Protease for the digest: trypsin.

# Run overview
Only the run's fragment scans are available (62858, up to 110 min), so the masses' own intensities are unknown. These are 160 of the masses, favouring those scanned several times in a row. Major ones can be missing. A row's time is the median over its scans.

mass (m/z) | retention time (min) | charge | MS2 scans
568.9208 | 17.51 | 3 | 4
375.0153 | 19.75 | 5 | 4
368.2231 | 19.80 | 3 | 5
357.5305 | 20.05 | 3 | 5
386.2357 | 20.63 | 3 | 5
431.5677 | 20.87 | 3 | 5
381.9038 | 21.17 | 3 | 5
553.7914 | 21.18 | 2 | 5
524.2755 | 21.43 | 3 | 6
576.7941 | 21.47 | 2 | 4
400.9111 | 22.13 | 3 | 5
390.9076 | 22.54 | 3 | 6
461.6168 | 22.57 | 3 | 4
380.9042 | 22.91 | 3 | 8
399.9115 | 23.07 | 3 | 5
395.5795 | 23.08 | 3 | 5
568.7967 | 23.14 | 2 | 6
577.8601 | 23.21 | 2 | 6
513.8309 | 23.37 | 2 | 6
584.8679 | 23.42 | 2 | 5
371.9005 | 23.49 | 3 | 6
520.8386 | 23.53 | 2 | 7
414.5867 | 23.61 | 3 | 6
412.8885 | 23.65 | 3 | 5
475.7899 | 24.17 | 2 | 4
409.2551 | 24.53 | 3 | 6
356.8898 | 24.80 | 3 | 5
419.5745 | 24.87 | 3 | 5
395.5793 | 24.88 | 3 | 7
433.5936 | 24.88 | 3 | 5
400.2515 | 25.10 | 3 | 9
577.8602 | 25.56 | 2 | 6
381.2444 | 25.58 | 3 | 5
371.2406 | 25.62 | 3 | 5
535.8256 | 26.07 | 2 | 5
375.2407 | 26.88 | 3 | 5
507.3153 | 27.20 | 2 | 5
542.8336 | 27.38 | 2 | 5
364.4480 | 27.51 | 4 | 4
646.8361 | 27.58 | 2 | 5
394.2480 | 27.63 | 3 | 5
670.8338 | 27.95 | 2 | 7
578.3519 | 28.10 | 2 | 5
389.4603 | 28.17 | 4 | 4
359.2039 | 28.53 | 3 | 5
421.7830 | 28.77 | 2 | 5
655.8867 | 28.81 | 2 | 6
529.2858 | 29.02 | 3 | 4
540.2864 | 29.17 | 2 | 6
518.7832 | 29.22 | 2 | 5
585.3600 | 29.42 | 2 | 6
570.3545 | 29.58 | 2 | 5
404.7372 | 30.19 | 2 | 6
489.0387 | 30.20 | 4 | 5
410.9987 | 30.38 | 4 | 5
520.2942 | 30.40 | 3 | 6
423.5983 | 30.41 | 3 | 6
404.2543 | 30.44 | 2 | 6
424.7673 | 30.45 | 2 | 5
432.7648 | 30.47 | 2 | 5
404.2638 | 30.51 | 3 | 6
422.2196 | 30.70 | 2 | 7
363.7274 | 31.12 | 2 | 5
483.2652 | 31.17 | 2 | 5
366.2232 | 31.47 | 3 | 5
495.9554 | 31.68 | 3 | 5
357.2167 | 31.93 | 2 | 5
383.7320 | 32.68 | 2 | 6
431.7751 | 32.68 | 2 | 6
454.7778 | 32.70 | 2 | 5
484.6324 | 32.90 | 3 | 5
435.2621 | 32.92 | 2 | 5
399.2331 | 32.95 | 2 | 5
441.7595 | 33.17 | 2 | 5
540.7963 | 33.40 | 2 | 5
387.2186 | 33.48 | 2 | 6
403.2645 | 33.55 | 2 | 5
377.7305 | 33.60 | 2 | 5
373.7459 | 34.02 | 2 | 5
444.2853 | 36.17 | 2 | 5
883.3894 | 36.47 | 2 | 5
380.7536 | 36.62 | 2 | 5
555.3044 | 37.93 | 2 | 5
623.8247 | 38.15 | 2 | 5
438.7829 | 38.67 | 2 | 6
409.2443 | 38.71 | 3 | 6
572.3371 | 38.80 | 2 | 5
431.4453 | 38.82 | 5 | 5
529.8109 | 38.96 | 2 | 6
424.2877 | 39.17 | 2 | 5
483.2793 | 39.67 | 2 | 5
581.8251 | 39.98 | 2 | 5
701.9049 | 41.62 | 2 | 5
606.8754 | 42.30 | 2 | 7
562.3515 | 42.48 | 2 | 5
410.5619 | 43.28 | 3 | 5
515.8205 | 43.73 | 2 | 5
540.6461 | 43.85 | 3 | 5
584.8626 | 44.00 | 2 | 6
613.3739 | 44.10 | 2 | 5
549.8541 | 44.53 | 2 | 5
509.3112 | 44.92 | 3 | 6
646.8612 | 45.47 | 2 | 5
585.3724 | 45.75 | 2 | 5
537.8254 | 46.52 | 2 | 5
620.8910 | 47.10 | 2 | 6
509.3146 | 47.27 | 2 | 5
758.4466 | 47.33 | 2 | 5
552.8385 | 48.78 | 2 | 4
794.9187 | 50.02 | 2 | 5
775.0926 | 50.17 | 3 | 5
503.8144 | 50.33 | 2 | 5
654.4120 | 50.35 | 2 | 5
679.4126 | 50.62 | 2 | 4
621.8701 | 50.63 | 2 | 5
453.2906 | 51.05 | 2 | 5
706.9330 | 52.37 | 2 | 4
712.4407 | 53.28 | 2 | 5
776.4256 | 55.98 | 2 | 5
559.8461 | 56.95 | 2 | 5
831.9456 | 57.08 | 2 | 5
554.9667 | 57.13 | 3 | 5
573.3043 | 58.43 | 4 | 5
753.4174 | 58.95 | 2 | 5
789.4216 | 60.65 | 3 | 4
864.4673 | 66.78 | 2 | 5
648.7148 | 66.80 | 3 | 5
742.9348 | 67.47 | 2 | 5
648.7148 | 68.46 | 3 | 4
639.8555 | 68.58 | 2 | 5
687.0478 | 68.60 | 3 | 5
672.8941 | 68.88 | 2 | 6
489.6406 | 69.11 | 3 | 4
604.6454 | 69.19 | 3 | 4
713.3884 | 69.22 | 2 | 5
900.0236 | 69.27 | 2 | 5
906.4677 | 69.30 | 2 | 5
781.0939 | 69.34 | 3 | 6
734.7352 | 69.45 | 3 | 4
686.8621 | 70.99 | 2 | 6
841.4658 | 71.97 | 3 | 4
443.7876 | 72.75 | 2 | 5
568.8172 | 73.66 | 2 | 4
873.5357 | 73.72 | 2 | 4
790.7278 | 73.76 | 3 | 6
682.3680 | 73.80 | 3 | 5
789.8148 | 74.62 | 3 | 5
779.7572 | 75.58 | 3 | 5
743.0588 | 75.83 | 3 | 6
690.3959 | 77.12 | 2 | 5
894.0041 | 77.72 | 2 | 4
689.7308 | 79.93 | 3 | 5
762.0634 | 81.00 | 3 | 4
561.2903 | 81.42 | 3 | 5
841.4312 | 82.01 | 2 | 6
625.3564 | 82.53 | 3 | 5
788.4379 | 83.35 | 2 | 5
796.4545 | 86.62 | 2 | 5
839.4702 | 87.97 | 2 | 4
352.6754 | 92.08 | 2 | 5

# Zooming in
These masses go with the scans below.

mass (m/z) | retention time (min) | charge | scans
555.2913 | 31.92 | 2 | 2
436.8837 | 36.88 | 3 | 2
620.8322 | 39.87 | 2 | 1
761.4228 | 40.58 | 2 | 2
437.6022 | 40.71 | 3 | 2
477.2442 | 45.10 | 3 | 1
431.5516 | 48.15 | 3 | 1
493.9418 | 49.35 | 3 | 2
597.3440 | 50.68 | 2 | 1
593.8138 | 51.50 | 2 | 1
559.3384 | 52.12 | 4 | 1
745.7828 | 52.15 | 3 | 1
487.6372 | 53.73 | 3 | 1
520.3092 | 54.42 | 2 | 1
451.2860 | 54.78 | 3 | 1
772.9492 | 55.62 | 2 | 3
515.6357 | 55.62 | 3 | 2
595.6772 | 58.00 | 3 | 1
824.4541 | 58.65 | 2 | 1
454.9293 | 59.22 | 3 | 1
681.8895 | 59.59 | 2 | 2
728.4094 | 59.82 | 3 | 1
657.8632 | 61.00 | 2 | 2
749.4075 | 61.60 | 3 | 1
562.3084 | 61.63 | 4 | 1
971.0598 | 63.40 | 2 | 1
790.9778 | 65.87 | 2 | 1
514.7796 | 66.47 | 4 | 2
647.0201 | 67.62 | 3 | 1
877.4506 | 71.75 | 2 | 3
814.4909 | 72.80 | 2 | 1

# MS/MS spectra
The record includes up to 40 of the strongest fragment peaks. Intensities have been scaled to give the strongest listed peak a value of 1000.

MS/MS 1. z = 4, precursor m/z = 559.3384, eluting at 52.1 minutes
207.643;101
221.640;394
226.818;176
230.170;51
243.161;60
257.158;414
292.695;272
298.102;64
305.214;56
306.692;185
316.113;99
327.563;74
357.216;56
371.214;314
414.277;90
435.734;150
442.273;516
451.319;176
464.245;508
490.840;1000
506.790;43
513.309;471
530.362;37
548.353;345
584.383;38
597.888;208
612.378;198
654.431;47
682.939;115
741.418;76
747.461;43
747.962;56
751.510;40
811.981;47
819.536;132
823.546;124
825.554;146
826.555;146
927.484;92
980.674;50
Peptide: [TMTpro]-HAVEEGLVDPK[TMTpro]K[TMTpro] (confident, 99%)
Ion assignments: b1++ at 221.640, b2++ at 257.158, internal EEG-H2O at 298.102, tag ion at 305.214, b3++ at 306.692, internal EEG at 316.113, y3+++ at 327.563, b4++ at 371.214, a1+ at 414.277, b5++ at 435.734, b1+ at 442.273, y1+ at 451.319, b6++ at 464.245, y3++ at 490.840, b2+ at 513.309, internal PK[TMTpro] at 530.362, y4++ at 548.353, a3+ at 584.383, y5++ at 597.888, b3+ at 612.378, y6++ at 654.431, y7++ at 682.939, b4+ at 741.418, y8++ at 747.461, y8++ isotope at 747.962, y9++ at 811.981, b6+ at 927.484, y3+ at 980.674

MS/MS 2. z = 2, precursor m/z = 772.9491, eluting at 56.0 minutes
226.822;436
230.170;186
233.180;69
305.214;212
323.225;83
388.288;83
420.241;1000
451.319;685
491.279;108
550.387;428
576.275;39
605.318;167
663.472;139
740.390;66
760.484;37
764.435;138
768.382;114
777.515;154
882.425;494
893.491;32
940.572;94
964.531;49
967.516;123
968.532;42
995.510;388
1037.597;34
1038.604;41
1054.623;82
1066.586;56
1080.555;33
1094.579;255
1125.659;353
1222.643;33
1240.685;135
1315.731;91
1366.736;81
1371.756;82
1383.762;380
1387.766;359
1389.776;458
Peptide: [TMTpro]-N[Deamidated]ANYNIVK[TMTpro] (confident, 99%)
Ion assignments: tag ion at 305.214, b1+ at 420.241, y1+ at 451.319, b2+ at 491.279, y2+ at 550.387, b3+ at 605.318, y3+ at 663.472, a4+ at 740.390, y4-NH3+ at 760.484, parent-NH3++ at 764.435, b4+ at 768.382, y4+ at 777.515, b5+ at 882.425, y5+ at 940.572, a6+ at 967.516, b6+ at 995.510, y6-NH3+ at 1037.597, y6-NH3+ isotope at 1038.604, y6+ at 1054.623, a7+ at 1066.586, b7+ at 1094.579, y7+ at 1125.659

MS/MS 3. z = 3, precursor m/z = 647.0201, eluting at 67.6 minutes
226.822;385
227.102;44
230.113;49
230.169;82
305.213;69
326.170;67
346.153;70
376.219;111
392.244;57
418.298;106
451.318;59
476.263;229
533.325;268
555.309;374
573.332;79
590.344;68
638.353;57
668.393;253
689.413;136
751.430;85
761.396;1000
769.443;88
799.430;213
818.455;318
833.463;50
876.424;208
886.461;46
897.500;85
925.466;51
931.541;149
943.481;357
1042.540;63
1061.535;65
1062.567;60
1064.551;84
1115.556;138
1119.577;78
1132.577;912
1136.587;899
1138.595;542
Peptide: [TMTpro]-SYITQVGSPEVLADR (confident, 99%)
Ion assignments: tag ion at 305.213, internal PEV at 326.170, b1+ at 392.244, b2+ at 555.309, y5+ at 573.332, b3+ at 668.393, b4-H2O+ at 751.430, b4+ at 769.443, y7+ at 799.430, y8+ at 886.461, b5+ at 897.500, y9-H2O+ at 925.466, y9+ at 943.481, y10+ at 1042.540

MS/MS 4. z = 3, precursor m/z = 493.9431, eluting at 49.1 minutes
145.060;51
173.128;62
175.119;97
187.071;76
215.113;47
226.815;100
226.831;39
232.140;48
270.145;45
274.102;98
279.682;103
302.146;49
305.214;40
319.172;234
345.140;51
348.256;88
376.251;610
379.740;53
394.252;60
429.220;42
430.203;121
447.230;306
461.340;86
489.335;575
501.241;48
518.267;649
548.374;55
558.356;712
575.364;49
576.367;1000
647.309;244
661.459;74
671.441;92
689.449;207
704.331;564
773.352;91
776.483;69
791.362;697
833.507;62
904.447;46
Peptide: [TMTpro]-AISLSGEAQSGR (confident, 99%)
Ion assignments: internal SG at 145.060, y1+ at 175.119, internal GE at 187.071, y2-NH3+ at 215.113, y2+ at 232.140, internal SGE at 274.102, y3-NH3+ at 302.146, tag ion at 305.214, y3+ at 319.172, internal SGEA at 345.140, a1+ at 348.256, b1+ at 376.251, y4-H2O+ at 429.220, y4-NH3+ at 430.203, y4+ at 447.230, a2+ at 461.340, b2+ at 489.335, y5-NH3+ at 501.241, y5+ at 518.267, a3+ at 548.374, b3-H2O+ at 558.356, b3+ at 576.367, y6+ at 647.309, a4+ at 661.459, b4-H2O+ at 671.441, b4+ at 689.449, y7+ at 704.331, y8-H2O+ at 773.352, b5+ at 776.483, y8+ at 791.362, b6+ at 833.507, y9+ at 904.447

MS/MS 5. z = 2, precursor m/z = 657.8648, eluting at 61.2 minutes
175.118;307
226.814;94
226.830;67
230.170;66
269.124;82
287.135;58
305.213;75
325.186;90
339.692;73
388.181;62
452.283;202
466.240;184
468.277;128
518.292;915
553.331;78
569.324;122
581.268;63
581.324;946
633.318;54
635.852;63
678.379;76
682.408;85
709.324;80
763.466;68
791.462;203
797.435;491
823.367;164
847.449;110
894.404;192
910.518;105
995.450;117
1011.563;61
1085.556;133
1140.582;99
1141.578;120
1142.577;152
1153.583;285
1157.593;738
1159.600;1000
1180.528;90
Peptide: [TMTpro]-YTIDLTER (confident, 99%)
Ion assignments: y1+ at 175.118, y2-NH3+ at 287.135, tag ion at 305.213, y3-NH3+ at 388.181, b1+ at 468.277, y4+ at 518.292, b2+ at 569.324, y5+ at 633.318, b3+ at 682.408, b4+ at 797.435, y7+ at 847.449, b5+ at 910.518, b6+ at 1011.563
Apparently also in the isolation window: [TMTpro]-FEPLNATANQDYQR (3+, m/z 657.67): y3+ at 466.240, y4+ at 581.268, b2+ at 581.324, b3+ at 678.379, y5+ at 709.324, b4+ at 791.462, y6+ at 823.367, y7+ at 894.404, y8+ at 995.450, y10+ at 1180.528

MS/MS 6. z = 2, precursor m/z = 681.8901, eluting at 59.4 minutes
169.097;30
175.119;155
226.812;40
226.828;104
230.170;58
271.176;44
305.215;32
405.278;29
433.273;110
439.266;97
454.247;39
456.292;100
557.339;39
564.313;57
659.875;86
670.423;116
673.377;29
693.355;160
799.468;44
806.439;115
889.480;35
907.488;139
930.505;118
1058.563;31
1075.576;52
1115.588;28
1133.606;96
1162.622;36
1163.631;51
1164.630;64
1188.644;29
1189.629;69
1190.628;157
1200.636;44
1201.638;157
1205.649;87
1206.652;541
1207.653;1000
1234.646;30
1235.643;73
Peptide: [TMTpro]-QMEITPAIR (confident, 99%)
Ion assignments: y1+ at 175.119, y2-NH3+ at 271.176, tag ion at 305.215, a1+ at 405.278, b1+ at 433.273, y4-NH3+ at 439.266, y4+ at 456.292, y5+ at 557.339, b2+ at 564.313, y6+ at 670.423, parent-NH3++ at 673.377, b3+ at 693.355, y7+ at 799.468, b4+ at 806.439, b5-H2O+ at 889.480, b5+ at 907.488, y8+ at 930.505, b7+ at 1075.576

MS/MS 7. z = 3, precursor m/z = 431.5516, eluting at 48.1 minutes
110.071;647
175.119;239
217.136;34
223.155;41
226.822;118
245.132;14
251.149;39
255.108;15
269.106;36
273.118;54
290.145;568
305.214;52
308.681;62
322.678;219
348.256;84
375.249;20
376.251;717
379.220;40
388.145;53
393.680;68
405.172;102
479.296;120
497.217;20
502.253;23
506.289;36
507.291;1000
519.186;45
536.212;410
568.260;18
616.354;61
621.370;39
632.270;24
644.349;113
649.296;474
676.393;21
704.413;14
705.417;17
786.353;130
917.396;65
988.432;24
Peptide: [TMTpro]-AMHLMDDR (confident, 99%)
Ion assignments: immonium H at 110.071, y1+ at 175.119, internal LM-CO at 217.136, internal HL-CO at 223.155, internal LM at 245.132, internal HL at 251.149, internal MH at 269.106, y2-NH3+ at 273.118, y2+ at 290.145, tag ion at 305.214, b3++ at 322.678, a1+ at 348.256, b1+ at 376.251, b4++ at 379.220, y3-NH3+ at 388.145, y6++ at 393.680, y3+ at 405.172, a2+ at 479.296, internal HLMD at 497.217, b6++ at 502.253, b2+ at 507.291, y4-NH3+ at 519.186, y4+ at 536.212, a3+ at 616.354, y5-NH3+ at 632.270, b3+ at 644.349, y5+ at 649.296, y6+ at 786.353, y7+ at 917.396

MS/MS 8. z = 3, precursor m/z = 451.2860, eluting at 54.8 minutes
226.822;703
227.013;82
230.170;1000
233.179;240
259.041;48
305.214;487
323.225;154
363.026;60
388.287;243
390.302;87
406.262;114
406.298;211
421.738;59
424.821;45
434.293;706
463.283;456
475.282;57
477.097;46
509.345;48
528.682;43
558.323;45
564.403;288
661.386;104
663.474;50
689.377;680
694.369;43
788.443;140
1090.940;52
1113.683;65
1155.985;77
Peptide: [TMTpro]-TGPEVLK[TMTpro] (probable, 90%)
Ion assignments: tag ion at 305.214, b1+ at 406.262, y1-NH3+ at 434.293, b2+ at 463.283, y2+ at 564.403, a4+ at 661.386, y3+ at 663.474, b4+ at 689.377, b5+ at 788.443

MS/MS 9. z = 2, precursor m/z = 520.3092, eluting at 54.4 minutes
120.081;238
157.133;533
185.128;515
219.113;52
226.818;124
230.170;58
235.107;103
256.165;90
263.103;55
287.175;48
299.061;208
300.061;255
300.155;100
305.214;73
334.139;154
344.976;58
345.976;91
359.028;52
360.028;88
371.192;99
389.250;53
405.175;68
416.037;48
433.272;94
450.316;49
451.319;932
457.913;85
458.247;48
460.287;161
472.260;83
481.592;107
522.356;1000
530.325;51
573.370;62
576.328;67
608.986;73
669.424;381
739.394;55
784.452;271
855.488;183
Peptide: ALADFAK[TMTpro] (confident, 98%)
Ion assignments: immonium F at 120.081, a2+ at 157.133, b2+ at 185.128, internal FA at 219.113, internal DF-CO at 235.107, b3+ at 256.165, internal DF at 263.103, internal LAD at 300.155, tag ion at 305.214, internal ADF at 334.139, b4+ at 371.192, internal ADFA at 405.175, y1+ at 451.319, y2+ at 522.356, y3+ at 669.424, y4+ at 784.452, y5+ at 855.488

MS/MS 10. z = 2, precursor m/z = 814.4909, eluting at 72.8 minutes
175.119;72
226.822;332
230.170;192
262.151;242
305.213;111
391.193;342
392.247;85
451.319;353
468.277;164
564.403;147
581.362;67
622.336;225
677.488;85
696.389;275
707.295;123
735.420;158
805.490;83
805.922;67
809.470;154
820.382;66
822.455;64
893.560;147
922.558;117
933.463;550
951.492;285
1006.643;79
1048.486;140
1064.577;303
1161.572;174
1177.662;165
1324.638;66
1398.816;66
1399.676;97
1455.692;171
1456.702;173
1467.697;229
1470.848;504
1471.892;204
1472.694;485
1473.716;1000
Peptide: [TMTpro]-STEISELIK[TMTpro] (confident, 99%)
Ion assignments: tag ion at 305.213, b1+ at 392.247, y1+ at 451.319, y2+ at 564.403, b3+ at 622.336, y3+ at 677.488, b4+ at 735.420, parent-H2O++ at 805.490, b5+ at 822.455, y5+ at 893.560, b6+ at 951.492, y6+ at 1006.643, b7+ at 1064.577, b8+ at 1177.662

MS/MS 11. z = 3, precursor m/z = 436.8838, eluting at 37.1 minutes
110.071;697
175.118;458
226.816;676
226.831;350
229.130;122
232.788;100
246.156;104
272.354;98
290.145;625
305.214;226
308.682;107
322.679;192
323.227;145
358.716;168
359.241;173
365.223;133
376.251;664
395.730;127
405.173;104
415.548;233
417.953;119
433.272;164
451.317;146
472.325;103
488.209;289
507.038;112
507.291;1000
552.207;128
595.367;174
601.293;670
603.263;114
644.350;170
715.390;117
Compared with scan 7, this peptide measures about 16.00 Da heavier. Recurring here: scan 7's b1+, b2+, b3+, b3++, y1+, y2+ and y3+. Shifted by that mass: that scan's y4+ to 552.207.
Peptide: [TMTpro]-AMHLM[Oxidation]DDR (confident, 99%)
Ion assignments: immonium H at 110.071, y1+ at 175.118, y2+ at 290.145, tag ion at 305.214, b3++ at 322.679, b1+ at 376.251, y3+ at 405.173, parent-CH4SO+++ at 415.548, y4-CH4SO+ at 488.209, b2+ at 507.291, y4+ at 552.207, y5-CH4SO+ at 601.293, b3+ at 644.350

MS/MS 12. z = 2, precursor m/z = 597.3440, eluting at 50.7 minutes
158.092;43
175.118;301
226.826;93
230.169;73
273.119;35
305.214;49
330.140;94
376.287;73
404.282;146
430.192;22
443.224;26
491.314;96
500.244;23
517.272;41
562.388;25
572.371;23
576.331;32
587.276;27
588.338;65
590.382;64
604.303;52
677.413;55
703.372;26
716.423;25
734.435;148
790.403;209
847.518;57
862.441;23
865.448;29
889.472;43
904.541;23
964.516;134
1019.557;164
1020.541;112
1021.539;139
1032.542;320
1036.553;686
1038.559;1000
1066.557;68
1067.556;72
Peptide: [TMTpro]-VSVSGLGDR (confident, 99%)
Ion assignments: y1-NH3+ at 158.092, y1+ at 175.118, y2-NH3+ at 273.119, tag ion at 305.214, y3-NH3+ at 330.140, a1+ at 376.287, b1+ at 404.282, y4-NH3+ at 443.224, b2+ at 491.314, y5-NH3+ at 500.244, y5+ at 517.272, a3+ at 562.388, b3-H2O+ at 572.371, y6-NH3+ at 587.276, parent-H2O++ at 588.338, b3+ at 590.382, y6+ at 604.303, b4+ at 677.413, y7+ at 703.372, b5-H2O+ at 716.423, b5+ at 734.435, y8+ at 790.403, b6+ at 847.518, b7+ at 904.541

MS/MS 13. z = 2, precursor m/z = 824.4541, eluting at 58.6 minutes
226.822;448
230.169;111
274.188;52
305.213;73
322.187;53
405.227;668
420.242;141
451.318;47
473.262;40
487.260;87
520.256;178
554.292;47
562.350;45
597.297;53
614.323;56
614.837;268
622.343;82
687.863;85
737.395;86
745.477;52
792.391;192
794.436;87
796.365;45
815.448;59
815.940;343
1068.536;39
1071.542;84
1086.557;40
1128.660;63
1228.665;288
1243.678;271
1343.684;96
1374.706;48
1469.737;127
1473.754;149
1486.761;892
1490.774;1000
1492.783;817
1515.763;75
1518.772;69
Peptide: [TMTpro]-DK[TMTpro]FEDMVR (confident, 99%)
Ion assignments: y2+ at 274.188, tag ion at 305.213, y3+ at 405.227, b1+ at 420.242, y4+ at 520.256, y7++ at 614.837, b5++ at 622.343, b6++ at 687.863, b7++ at 737.395, y6+ at 796.365, parent-H2O++ at 815.448, parent-NH3++ at 815.940, b4+ at 1128.660, y7+ at 1228.665, b5+ at 1243.678

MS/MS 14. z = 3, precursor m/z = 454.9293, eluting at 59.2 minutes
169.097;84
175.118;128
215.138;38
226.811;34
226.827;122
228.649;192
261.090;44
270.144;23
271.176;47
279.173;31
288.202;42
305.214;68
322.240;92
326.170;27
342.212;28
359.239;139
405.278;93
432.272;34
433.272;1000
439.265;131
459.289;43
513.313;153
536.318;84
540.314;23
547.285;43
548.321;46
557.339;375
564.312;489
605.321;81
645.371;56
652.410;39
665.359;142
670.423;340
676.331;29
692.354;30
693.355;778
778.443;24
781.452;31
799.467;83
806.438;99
The same neutral mass as scan 6, in a different charge state and at about the same time. The peaks in common include that scan's b1+, b2+, b3+, b4+, y1+, y5+, y6+ and y7+.
Peptide: [TMTpro]-QMEITPAIR (confident, 99%)
Ion assignments: internal PA at 169.097, y1+ at 175.118, internal IT at 215.138, y4++ at 228.649, internal ME at 261.090, internal TPA at 270.144, y2-NH3+ at 271.176, y5++ at 279.173, y2+ at 288.202, tag ion at 305.214, y3-NH3+ at 342.212, y3+ at 359.239, a1+ at 405.278, b1+ at 433.272, y4-NH3+ at 439.265, a2+ at 536.318, y5-NH3+ at 540.314, b2-NH3+ at 547.285, y5+ at 557.339, b2+ at 564.312, y6-H2O+ at 652.410, a3+ at 665.359, y6+ at 670.423, b3-NH3+ at 676.331, b3+ at 693.355, a4+ at 778.443, y7-H2O+ at 781.452, y7+ at 799.467, b4+ at 806.438

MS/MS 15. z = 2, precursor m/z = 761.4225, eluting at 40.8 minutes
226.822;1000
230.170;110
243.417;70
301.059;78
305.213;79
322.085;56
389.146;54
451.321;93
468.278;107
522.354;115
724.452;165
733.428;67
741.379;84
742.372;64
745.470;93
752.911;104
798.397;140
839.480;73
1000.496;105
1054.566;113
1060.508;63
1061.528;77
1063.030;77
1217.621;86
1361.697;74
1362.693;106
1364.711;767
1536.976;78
Peptide: [TMTpro]-YNTDTTAK[TMTpro] (confident, 99%)
Ion assignments: tag ion at 305.213, y1+ at 451.321, b1+ at 468.278, y2+ at 522.354, y4+ at 724.452, parent-NH3++ at 752.911, b4+ at 798.397, y5+ at 839.480, b6+ at 1000.496, y7+ at 1054.566

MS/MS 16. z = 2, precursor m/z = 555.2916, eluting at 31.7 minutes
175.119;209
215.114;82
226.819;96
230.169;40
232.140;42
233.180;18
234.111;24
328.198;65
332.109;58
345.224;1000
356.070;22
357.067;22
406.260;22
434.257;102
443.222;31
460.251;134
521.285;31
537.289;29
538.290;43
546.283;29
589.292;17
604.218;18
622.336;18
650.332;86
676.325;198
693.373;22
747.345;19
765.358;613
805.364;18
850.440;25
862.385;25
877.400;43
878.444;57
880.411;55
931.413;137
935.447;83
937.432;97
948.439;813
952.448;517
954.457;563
Peptide: [TMTpro]-ESEDLGR (confident, 99%)
Ion assignments: y1+ at 175.119, y2-NH3+ at 215.114, y2+ at 232.140, y3-NH3+ at 328.198, internal SED at 332.109, y3+ at 345.224, a1+ at 406.260, b1+ at 434.257, y4-NH3+ at 443.222, y4+ at 460.251, b2+ at 521.285, parent-H2O++ at 546.283, y5+ at 589.292, a3+ at 622.336, b3+ at 650.332, y6+ at 676.325, b4-H2O+ at 747.345, b4+ at 765.358, b5+ at 878.444

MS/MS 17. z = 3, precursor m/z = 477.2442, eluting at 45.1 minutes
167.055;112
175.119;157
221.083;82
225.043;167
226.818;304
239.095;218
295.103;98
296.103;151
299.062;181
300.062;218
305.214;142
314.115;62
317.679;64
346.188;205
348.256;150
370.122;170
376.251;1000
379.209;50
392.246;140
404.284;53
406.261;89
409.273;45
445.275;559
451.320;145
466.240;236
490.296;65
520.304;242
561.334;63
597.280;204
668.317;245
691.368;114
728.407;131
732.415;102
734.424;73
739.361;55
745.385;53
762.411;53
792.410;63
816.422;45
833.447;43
Peptide: [TMTpro]-SQNGAAMSFGR (confident, 99%)
Ion assignments: y1+ at 175.119, tag ion at 305.214, y3+ at 379.209, b1+ at 392.246, y4+ at 466.240, b2+ at 520.304, y5+ at 597.280, y6+ at 668.317, b4+ at 691.368, y7+ at 739.361, b5-NH3+ at 745.385, b5+ at 762.411, b6-NH3+ at 816.422, b6+ at 833.447

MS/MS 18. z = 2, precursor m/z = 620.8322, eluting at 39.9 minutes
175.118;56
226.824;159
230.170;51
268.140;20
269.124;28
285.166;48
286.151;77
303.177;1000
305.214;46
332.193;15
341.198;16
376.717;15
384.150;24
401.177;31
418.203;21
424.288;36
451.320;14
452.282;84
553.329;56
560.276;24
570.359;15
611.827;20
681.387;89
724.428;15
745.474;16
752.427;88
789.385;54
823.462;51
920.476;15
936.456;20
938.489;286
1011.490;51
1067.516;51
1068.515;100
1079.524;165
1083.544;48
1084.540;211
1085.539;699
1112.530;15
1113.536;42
Peptide: [TMTpro]-FTQAADQR (confident, 99%)
Ion assignments: y1+ at 175.118, y2-H2O+ at 285.166, y2-NH3+ at 286.151, y2+ at 303.177, tag ion at 305.214, y3-NH3+ at 401.177, y3+ at 418.203, a1+ at 424.288, b1+ at 452.282, b2+ at 553.329, y5+ at 560.276, parent-H2O++ at 611.827, b3+ at 681.387, a4+ at 724.428, b4+ at 752.427, y7+ at 789.385, b5+ at 823.462, b6-H2O+ at 920.476, b6+ at 938.489

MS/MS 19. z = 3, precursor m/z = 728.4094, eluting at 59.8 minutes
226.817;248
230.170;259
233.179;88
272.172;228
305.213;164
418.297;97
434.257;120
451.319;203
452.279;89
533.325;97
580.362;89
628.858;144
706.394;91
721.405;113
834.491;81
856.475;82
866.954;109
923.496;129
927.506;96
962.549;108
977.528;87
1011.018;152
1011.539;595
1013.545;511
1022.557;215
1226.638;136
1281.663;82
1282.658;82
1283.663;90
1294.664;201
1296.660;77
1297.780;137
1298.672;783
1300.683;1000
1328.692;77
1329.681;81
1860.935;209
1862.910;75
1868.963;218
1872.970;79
Peptide: [TMTpro]-FEK[TMTpro]NEAEFEK[TMTpro] (probable, 90%)
Ion assignments: tag ion at 305.213, y1+ at 451.319, b1+ at 452.279, y2+ at 580.362, b5++ at 628.858, y4+ at 856.475, b9++ at 866.954, y5+ at 927.506
Apparently also in the isolation window: [TMTpro]-EVTSIQFTAR (2+, m/z 728.41): b2+ at 533.325, b4+ at 721.405, b5+ at 834.491, y8+ at 923.496, b6+ at 962.549, y9+ at 1022.557

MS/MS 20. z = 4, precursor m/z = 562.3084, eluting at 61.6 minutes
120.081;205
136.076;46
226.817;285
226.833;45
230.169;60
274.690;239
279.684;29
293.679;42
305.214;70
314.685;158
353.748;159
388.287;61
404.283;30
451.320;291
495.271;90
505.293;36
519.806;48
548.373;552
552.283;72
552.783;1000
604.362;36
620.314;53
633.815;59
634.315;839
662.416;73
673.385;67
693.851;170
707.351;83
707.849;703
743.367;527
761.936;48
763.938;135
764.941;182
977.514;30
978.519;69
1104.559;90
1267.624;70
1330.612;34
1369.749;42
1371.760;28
Peptide: [TMTpro]-RLENGDDYFAVNPK[TMTpro] (confident, 99%)
Ion assignments: immonium F at 120.081, immonium Y at 136.076, y2++ at 274.690, tag ion at 305.214, y1+ at 451.320, b6++ at 495.271, y2+ at 548.373, b7++ at 552.783, b8++ at 634.315, y3+ at 662.416, b9++ at 707.849, b10++ at 743.367, b7+ at 1104.559, b8+ at 1267.624

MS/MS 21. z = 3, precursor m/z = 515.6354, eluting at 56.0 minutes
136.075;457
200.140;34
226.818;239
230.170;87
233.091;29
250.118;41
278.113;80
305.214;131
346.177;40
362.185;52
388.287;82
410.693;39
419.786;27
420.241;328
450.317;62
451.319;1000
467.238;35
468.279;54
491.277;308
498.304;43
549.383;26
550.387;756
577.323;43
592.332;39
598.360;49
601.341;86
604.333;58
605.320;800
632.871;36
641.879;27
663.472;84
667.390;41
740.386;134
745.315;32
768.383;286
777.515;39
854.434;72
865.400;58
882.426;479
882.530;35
Same neutral mass as scan 2, in a different charge state and at about the same time. Recurring here: scan 2's b2+, b3+, b4+, b5+, y1+, y2+, y3+ and y4+.
Peptide: [TMTpro]-N[Deamidated]ANYNIVK[TMTpro] (confident, 99%)
Ion assignments: immonium Y at 136.075, internal NY-CO at 250.118, internal NY at 278.113, tag ion at 305.214, b1+ at 420.241, y1+ at 451.319, b2+ at 491.277, y2+ at 550.387, a3+ at 577.323, b3+ at 605.320, y3+ at 663.472, a4+ at 740.386, b4+ at 768.383, y4+ at 777.515, a5+ at 854.434, b5-NH3+ at 865.400, b5+ at 882.426

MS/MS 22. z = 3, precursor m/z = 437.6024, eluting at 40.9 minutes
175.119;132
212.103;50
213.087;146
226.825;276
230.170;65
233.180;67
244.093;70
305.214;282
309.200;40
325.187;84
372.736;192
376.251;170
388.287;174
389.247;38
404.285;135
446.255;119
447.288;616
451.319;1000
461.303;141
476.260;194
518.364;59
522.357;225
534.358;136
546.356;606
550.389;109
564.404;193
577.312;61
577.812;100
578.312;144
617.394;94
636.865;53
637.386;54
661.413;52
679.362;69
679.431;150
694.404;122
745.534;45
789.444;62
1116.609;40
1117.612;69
Peptide: [TMTpro]-AAVAGDAK[TMTpro] (confident, 99%)
Ion assignments: internal AGD at 244.093, tag ion at 305.214, b1+ at 376.251, b2+ at 447.288, y1+ at 451.319, a3+ at 518.364, y2+ at 522.357, b3+ at 546.356, b4+ at 617.394, y3+ at 637.386, y4+ at 694.404, b6+ at 789.444

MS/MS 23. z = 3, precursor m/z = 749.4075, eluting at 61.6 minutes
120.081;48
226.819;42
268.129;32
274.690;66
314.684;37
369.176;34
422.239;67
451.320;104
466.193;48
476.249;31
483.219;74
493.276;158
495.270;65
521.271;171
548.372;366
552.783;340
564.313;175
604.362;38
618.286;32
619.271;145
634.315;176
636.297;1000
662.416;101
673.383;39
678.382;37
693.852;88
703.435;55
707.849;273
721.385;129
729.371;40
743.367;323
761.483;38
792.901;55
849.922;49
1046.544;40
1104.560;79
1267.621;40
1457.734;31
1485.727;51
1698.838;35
The same neutral mass as scan 20, in a different charge state and at about the same time. Shared peaks include scan 20's b8+, b8++, b9++, b10++, y1+, y2+, y2++ and y3+.
Peptide: [TMTpro]-RLENGDDYFAVNPK[TMTpro] (confident, 99%)
Ion assignments: immonium F at 120.081, y2++ at 274.690, y1+ at 451.320, b6++ at 495.270, y2+ at 548.372, b7++ at 552.783, b8++ at 634.315, y3+ at 662.416, b3+ at 703.435, b9++ at 707.849, b10++ at 743.367, y4+ at 761.483, b11++ at 792.901, b12++ at 849.922, b7+ at 1104.560, b8+ at 1267.621, a10+ at 1457.734, b10+ at 1485.727, b12+ at 1698.838

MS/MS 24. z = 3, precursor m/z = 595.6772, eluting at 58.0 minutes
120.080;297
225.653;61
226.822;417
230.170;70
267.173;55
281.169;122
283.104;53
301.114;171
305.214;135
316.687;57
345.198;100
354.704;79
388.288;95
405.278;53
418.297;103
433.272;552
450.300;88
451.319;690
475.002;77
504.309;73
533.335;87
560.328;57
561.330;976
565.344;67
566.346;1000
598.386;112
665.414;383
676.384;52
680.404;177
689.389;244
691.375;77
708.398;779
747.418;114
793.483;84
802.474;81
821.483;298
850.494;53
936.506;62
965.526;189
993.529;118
Peptide: [TMTpro]-QQFLNGQVDK[TMTpro] (confident, 99%)
Ion assignments: immonium F at 120.080, tag ion at 305.214, a1+ at 405.278, b1+ at 433.272, y1+ at 451.319, a2+ at 533.335, b2+ at 561.330, y2+ at 566.346, y3+ at 665.414, a3+ at 680.404, b3-NH3+ at 691.375, b3+ at 708.398, a4+ at 793.483, b4+ at 821.483, y5+ at 850.494

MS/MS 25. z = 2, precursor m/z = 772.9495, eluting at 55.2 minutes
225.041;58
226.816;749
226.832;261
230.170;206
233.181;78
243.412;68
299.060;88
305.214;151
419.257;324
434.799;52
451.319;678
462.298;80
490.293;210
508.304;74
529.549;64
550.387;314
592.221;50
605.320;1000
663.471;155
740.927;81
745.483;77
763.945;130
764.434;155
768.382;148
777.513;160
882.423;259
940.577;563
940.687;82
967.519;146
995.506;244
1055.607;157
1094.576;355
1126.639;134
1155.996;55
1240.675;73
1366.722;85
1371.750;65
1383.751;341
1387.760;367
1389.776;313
Same neutral mass as scan 21, in a different charge state. A modification may sit on another residue here, which would move the fragments between the two sites. The peaks in common include that scan's b3+, b4+, b5+, y1+, y2+, y3+ and y4+.
Peptide: [TMTpro]-NAN[Deamidated]YNIVK[TMTpro] (confident, 99%)
Ion assignments: tag ion at 305.214, b1+ at 419.257, y1+ at 451.319, a2+ at 462.298, b2+ at 490.293, y2+ at 550.387, b3+ at 605.320, y3+ at 663.471, parent-H2O++ at 763.945, parent-NH3++ at 764.434, b4+ at 768.382, y4+ at 777.513, b5+ at 882.423, y5+ at 940.577, a6+ at 967.519, b6+ at 995.506, y6+ at 1055.607, b7+ at 1094.576, y7+ at 1126.639

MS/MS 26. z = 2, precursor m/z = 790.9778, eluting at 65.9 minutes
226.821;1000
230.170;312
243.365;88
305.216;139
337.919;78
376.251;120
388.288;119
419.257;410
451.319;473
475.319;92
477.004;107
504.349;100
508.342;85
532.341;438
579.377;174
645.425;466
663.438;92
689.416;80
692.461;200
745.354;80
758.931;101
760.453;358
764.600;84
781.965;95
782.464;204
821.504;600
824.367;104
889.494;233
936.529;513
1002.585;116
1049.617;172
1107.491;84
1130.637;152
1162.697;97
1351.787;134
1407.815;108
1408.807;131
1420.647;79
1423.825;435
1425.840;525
Peptide: [TMTpro]-NILN[Deamidated]ELQK[TMTpro] (confident, 99%)
Ion assignments: tag ion at 305.216, b1+ at 419.257, y1+ at 451.319, a2+ at 504.349, b2+ at 532.341, y2+ at 579.377, b3+ at 645.425, y3+ at 692.461, b4+ at 760.453, parent-H2O++ at 781.965, parent-NH3++ at 782.464, y4+ at 821.504, b5+ at 889.494, y5+ at 936.529, b6+ at 1002.585, y6+ at 1049.617, b7+ at 1130.637, y7+ at 1162.697

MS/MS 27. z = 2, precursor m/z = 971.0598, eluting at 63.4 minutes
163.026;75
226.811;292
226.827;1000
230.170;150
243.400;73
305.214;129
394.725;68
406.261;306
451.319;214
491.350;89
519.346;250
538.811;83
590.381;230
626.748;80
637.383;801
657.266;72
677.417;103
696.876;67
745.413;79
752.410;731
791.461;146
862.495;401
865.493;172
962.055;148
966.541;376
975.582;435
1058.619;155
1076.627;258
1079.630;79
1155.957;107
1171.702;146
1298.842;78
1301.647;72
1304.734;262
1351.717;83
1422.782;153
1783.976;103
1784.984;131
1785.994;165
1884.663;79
Peptide: [TMTpro]-TIASNAITIN[Deamidated]GEK[TMTpro] (confident, 99%)
Ion assignments: tag ion at 305.214, b1+ at 406.261, y1+ at 451.319, a2+ at 491.350, b2+ at 519.346, b3+ at 590.381, y3+ at 637.383, b4+ at 677.417, y4+ at 752.410, b5+ at 791.461, b6+ at 862.495, y5+ at 865.493, parent-H2O++ at 962.055, y6+ at 966.541, b7+ at 975.582, b8-H2O+ at 1058.619, b8+ at 1076.627, y7+ at 1079.630, b9-H2O+ at 1171.702, b10+ at 1304.734, y11+ at 1422.782

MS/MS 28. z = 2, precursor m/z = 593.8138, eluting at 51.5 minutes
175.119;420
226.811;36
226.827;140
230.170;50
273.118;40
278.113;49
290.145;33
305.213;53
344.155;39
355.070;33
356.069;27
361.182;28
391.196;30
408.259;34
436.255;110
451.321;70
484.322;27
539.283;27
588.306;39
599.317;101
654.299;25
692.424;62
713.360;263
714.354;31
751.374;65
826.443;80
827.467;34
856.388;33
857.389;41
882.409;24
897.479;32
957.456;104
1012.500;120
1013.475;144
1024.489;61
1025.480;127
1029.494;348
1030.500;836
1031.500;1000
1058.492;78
Peptide: [TMTpro]-MYNIADR (confident, 99%)
Ion assignments: y1+ at 175.119, y2-NH3+ at 273.118, y2+ at 290.145, tag ion at 305.213, y3-NH3+ at 344.155, y3+ at 361.182, internal YNI at 391.196, a1+ at 408.259, b1+ at 436.255, y5+ at 588.306, b2+ at 599.317, b3+ at 713.360, y6+ at 751.374, b4+ at 826.443, b5+ at 897.479, b6+ at 1012.500

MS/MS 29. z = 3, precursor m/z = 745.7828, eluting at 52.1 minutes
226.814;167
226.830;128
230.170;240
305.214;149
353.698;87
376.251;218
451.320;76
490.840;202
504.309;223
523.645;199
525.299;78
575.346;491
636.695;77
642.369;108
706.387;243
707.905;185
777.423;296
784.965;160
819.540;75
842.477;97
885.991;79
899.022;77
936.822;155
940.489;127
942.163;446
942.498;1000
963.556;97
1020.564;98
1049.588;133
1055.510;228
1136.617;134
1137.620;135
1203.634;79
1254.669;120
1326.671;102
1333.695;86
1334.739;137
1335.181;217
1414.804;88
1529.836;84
Peptide: [TMTpro]-HAVEEGLVDPK[TMTpro]K[TMTpro] at M+1 (unlikely, 30%)
Ion assignments: tag ion at 305.214, y1+ at 451.320, y3++ at 490.840, b9+ at 1254.669, b10-H2O+ at 1333.695

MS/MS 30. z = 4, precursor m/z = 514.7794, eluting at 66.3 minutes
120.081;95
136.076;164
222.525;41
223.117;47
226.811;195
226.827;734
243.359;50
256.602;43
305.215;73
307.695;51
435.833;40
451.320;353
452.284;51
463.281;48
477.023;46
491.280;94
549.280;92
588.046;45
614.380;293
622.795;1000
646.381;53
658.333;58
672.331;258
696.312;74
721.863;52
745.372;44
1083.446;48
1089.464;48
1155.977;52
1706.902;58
Peptide: [TMTpro]-EDNRYFDVVYK[TMTpro] (confident, 98%)
Ion assignments: immonium F at 120.081, immonium Y at 136.076, tag ion at 305.215, y2++ at 307.695, y1+ at 451.320, b2+ at 549.280, y2+ at 614.380, b7++ at 622.795, b8++ at 672.331, b9++ at 721.863

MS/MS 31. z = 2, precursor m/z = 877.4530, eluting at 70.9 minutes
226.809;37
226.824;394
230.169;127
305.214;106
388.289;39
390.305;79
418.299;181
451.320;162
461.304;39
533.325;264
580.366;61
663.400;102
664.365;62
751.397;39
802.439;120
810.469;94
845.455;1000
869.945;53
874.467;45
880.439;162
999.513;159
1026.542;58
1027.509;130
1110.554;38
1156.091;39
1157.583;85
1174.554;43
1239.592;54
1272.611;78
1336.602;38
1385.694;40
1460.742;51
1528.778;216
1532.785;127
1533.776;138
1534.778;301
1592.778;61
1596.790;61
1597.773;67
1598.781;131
Peptide: [TMTpro]-IDMSEFM[Oxidation]EK[TMTpro] (probable, 95%)
Ion assignments: tag ion at 305.214, a1+ at 390.305, b1+ at 418.299, y1+ at 451.320, b2+ at 533.325, y2+ at 580.366, y3-CH4SO+ at 663.400, b3+ at 664.365, b4+ at 751.397, y4-CH4SO+ at 810.469, parent-CH4SO++ at 845.455, y4+ at 874.467, b5+ at 880.439, a6+ at 999.513, y6-CH4SO+ at 1026.542, b6+ at 1027.509, y7-CH4SO+ at 1157.583, b7+ at 1174.554, b8-CH4SO+ at 1239.592, y8-CH4SO+ at 1272.611, y8+ at 1336.602

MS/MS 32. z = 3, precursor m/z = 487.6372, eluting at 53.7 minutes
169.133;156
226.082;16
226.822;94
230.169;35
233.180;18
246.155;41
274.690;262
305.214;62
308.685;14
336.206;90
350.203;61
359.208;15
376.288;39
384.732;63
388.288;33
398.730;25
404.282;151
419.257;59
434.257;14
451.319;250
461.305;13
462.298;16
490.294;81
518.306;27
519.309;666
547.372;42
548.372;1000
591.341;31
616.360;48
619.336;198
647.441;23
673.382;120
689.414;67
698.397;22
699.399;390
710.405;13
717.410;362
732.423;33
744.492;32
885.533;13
Peptide: [TMTpro]-VDPTPVPK[TMTpro] (confident, 99%)
Ion assignments: y2++ at 274.690, tag ion at 305.214, a1+ at 376.288, b1+ at 404.282, y1+ at 451.319, b2+ at 519.309, y2+ at 548.372, b3+ at 616.360, y3+ at 647.441, a4+ at 689.414, b4-H2O+ at 699.399, b4+ at 717.410, y4+ at 744.492

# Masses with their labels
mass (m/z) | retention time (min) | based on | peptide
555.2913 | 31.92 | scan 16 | [TMTpro]-ESEDLGR
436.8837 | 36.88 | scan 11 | [TMTpro]-AMHLM[Oxidation]DDR
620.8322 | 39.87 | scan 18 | [TMTpro]-FTQAADQR
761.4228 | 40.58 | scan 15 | [TMTpro]-YNTDTTAK[TMTpro]
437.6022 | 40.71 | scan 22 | [TMTpro]-AAVAGDAK[TMTpro]
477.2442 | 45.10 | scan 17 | [TMTpro]-SQNGAAMSFGR
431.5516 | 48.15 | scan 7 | [TMTpro]-AMHLMDDR
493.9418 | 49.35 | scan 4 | [TMTpro]-AISLSGEAQSGR
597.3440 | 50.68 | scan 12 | [TMTpro]-VSVSGLGDR
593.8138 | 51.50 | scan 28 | [TMTpro]-MYNIADR
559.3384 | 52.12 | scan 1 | [TMTpro]-HAVEEGLVDPK[TMTpro]K[TMTpro]
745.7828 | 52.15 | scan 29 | [TMTpro]-HAVEEGLVDPK[TMTpro]K[TMTpro] at M+1 (only a guess)
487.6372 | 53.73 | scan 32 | [TMTpro]-VDPTPVPK[TMTpro]
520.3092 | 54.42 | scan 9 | ALADFAK[TMTpro]
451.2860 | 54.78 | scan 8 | [TMTpro]-TGPEVLK[TMTpro]
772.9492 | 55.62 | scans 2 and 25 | [TMTpro]-N[Deamidated]ANYNIVK[TMTpro]
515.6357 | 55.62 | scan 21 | [TMTpro]-N[Deamidated]ANYNIVK[TMTpro]
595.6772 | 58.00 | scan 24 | [TMTpro]-QQFLNGQVDK[TMTpro]
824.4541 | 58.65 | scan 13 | [TMTpro]-DK[TMTpro]FEDMVR
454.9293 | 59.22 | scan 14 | [TMTpro]-QMEITPAIR
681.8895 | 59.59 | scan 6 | [TMTpro]-QMEITPAIR
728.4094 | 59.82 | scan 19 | [TMTpro]-FEK[TMTpro]NEAEFEK[TMTpro]
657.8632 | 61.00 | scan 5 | [TMTpro]-YTIDLTER
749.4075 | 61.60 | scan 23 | [TMTpro]-RLENGDDYFAVNPK[TMTpro]
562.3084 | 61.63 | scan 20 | [TMTpro]-RLENGDDYFAVNPK[TMTpro]
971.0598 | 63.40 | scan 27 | [TMTpro]-TIASNAITIN[Deamidated]GEK[TMTpro]
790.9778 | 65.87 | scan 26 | [TMTpro]-NILN[Deamidated]ELQK[TMTpro]
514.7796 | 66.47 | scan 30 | [TMTpro]-EDNRYFDVVYK[TMTpro]
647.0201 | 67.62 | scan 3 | [TMTpro]-SYITQVGSPEVLADR
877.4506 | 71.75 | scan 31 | [TMTpro]-IDMSEFM[Oxidation]EK[TMTpro]
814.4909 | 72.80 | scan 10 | [TMTpro]-STEISELIK[TMTpro]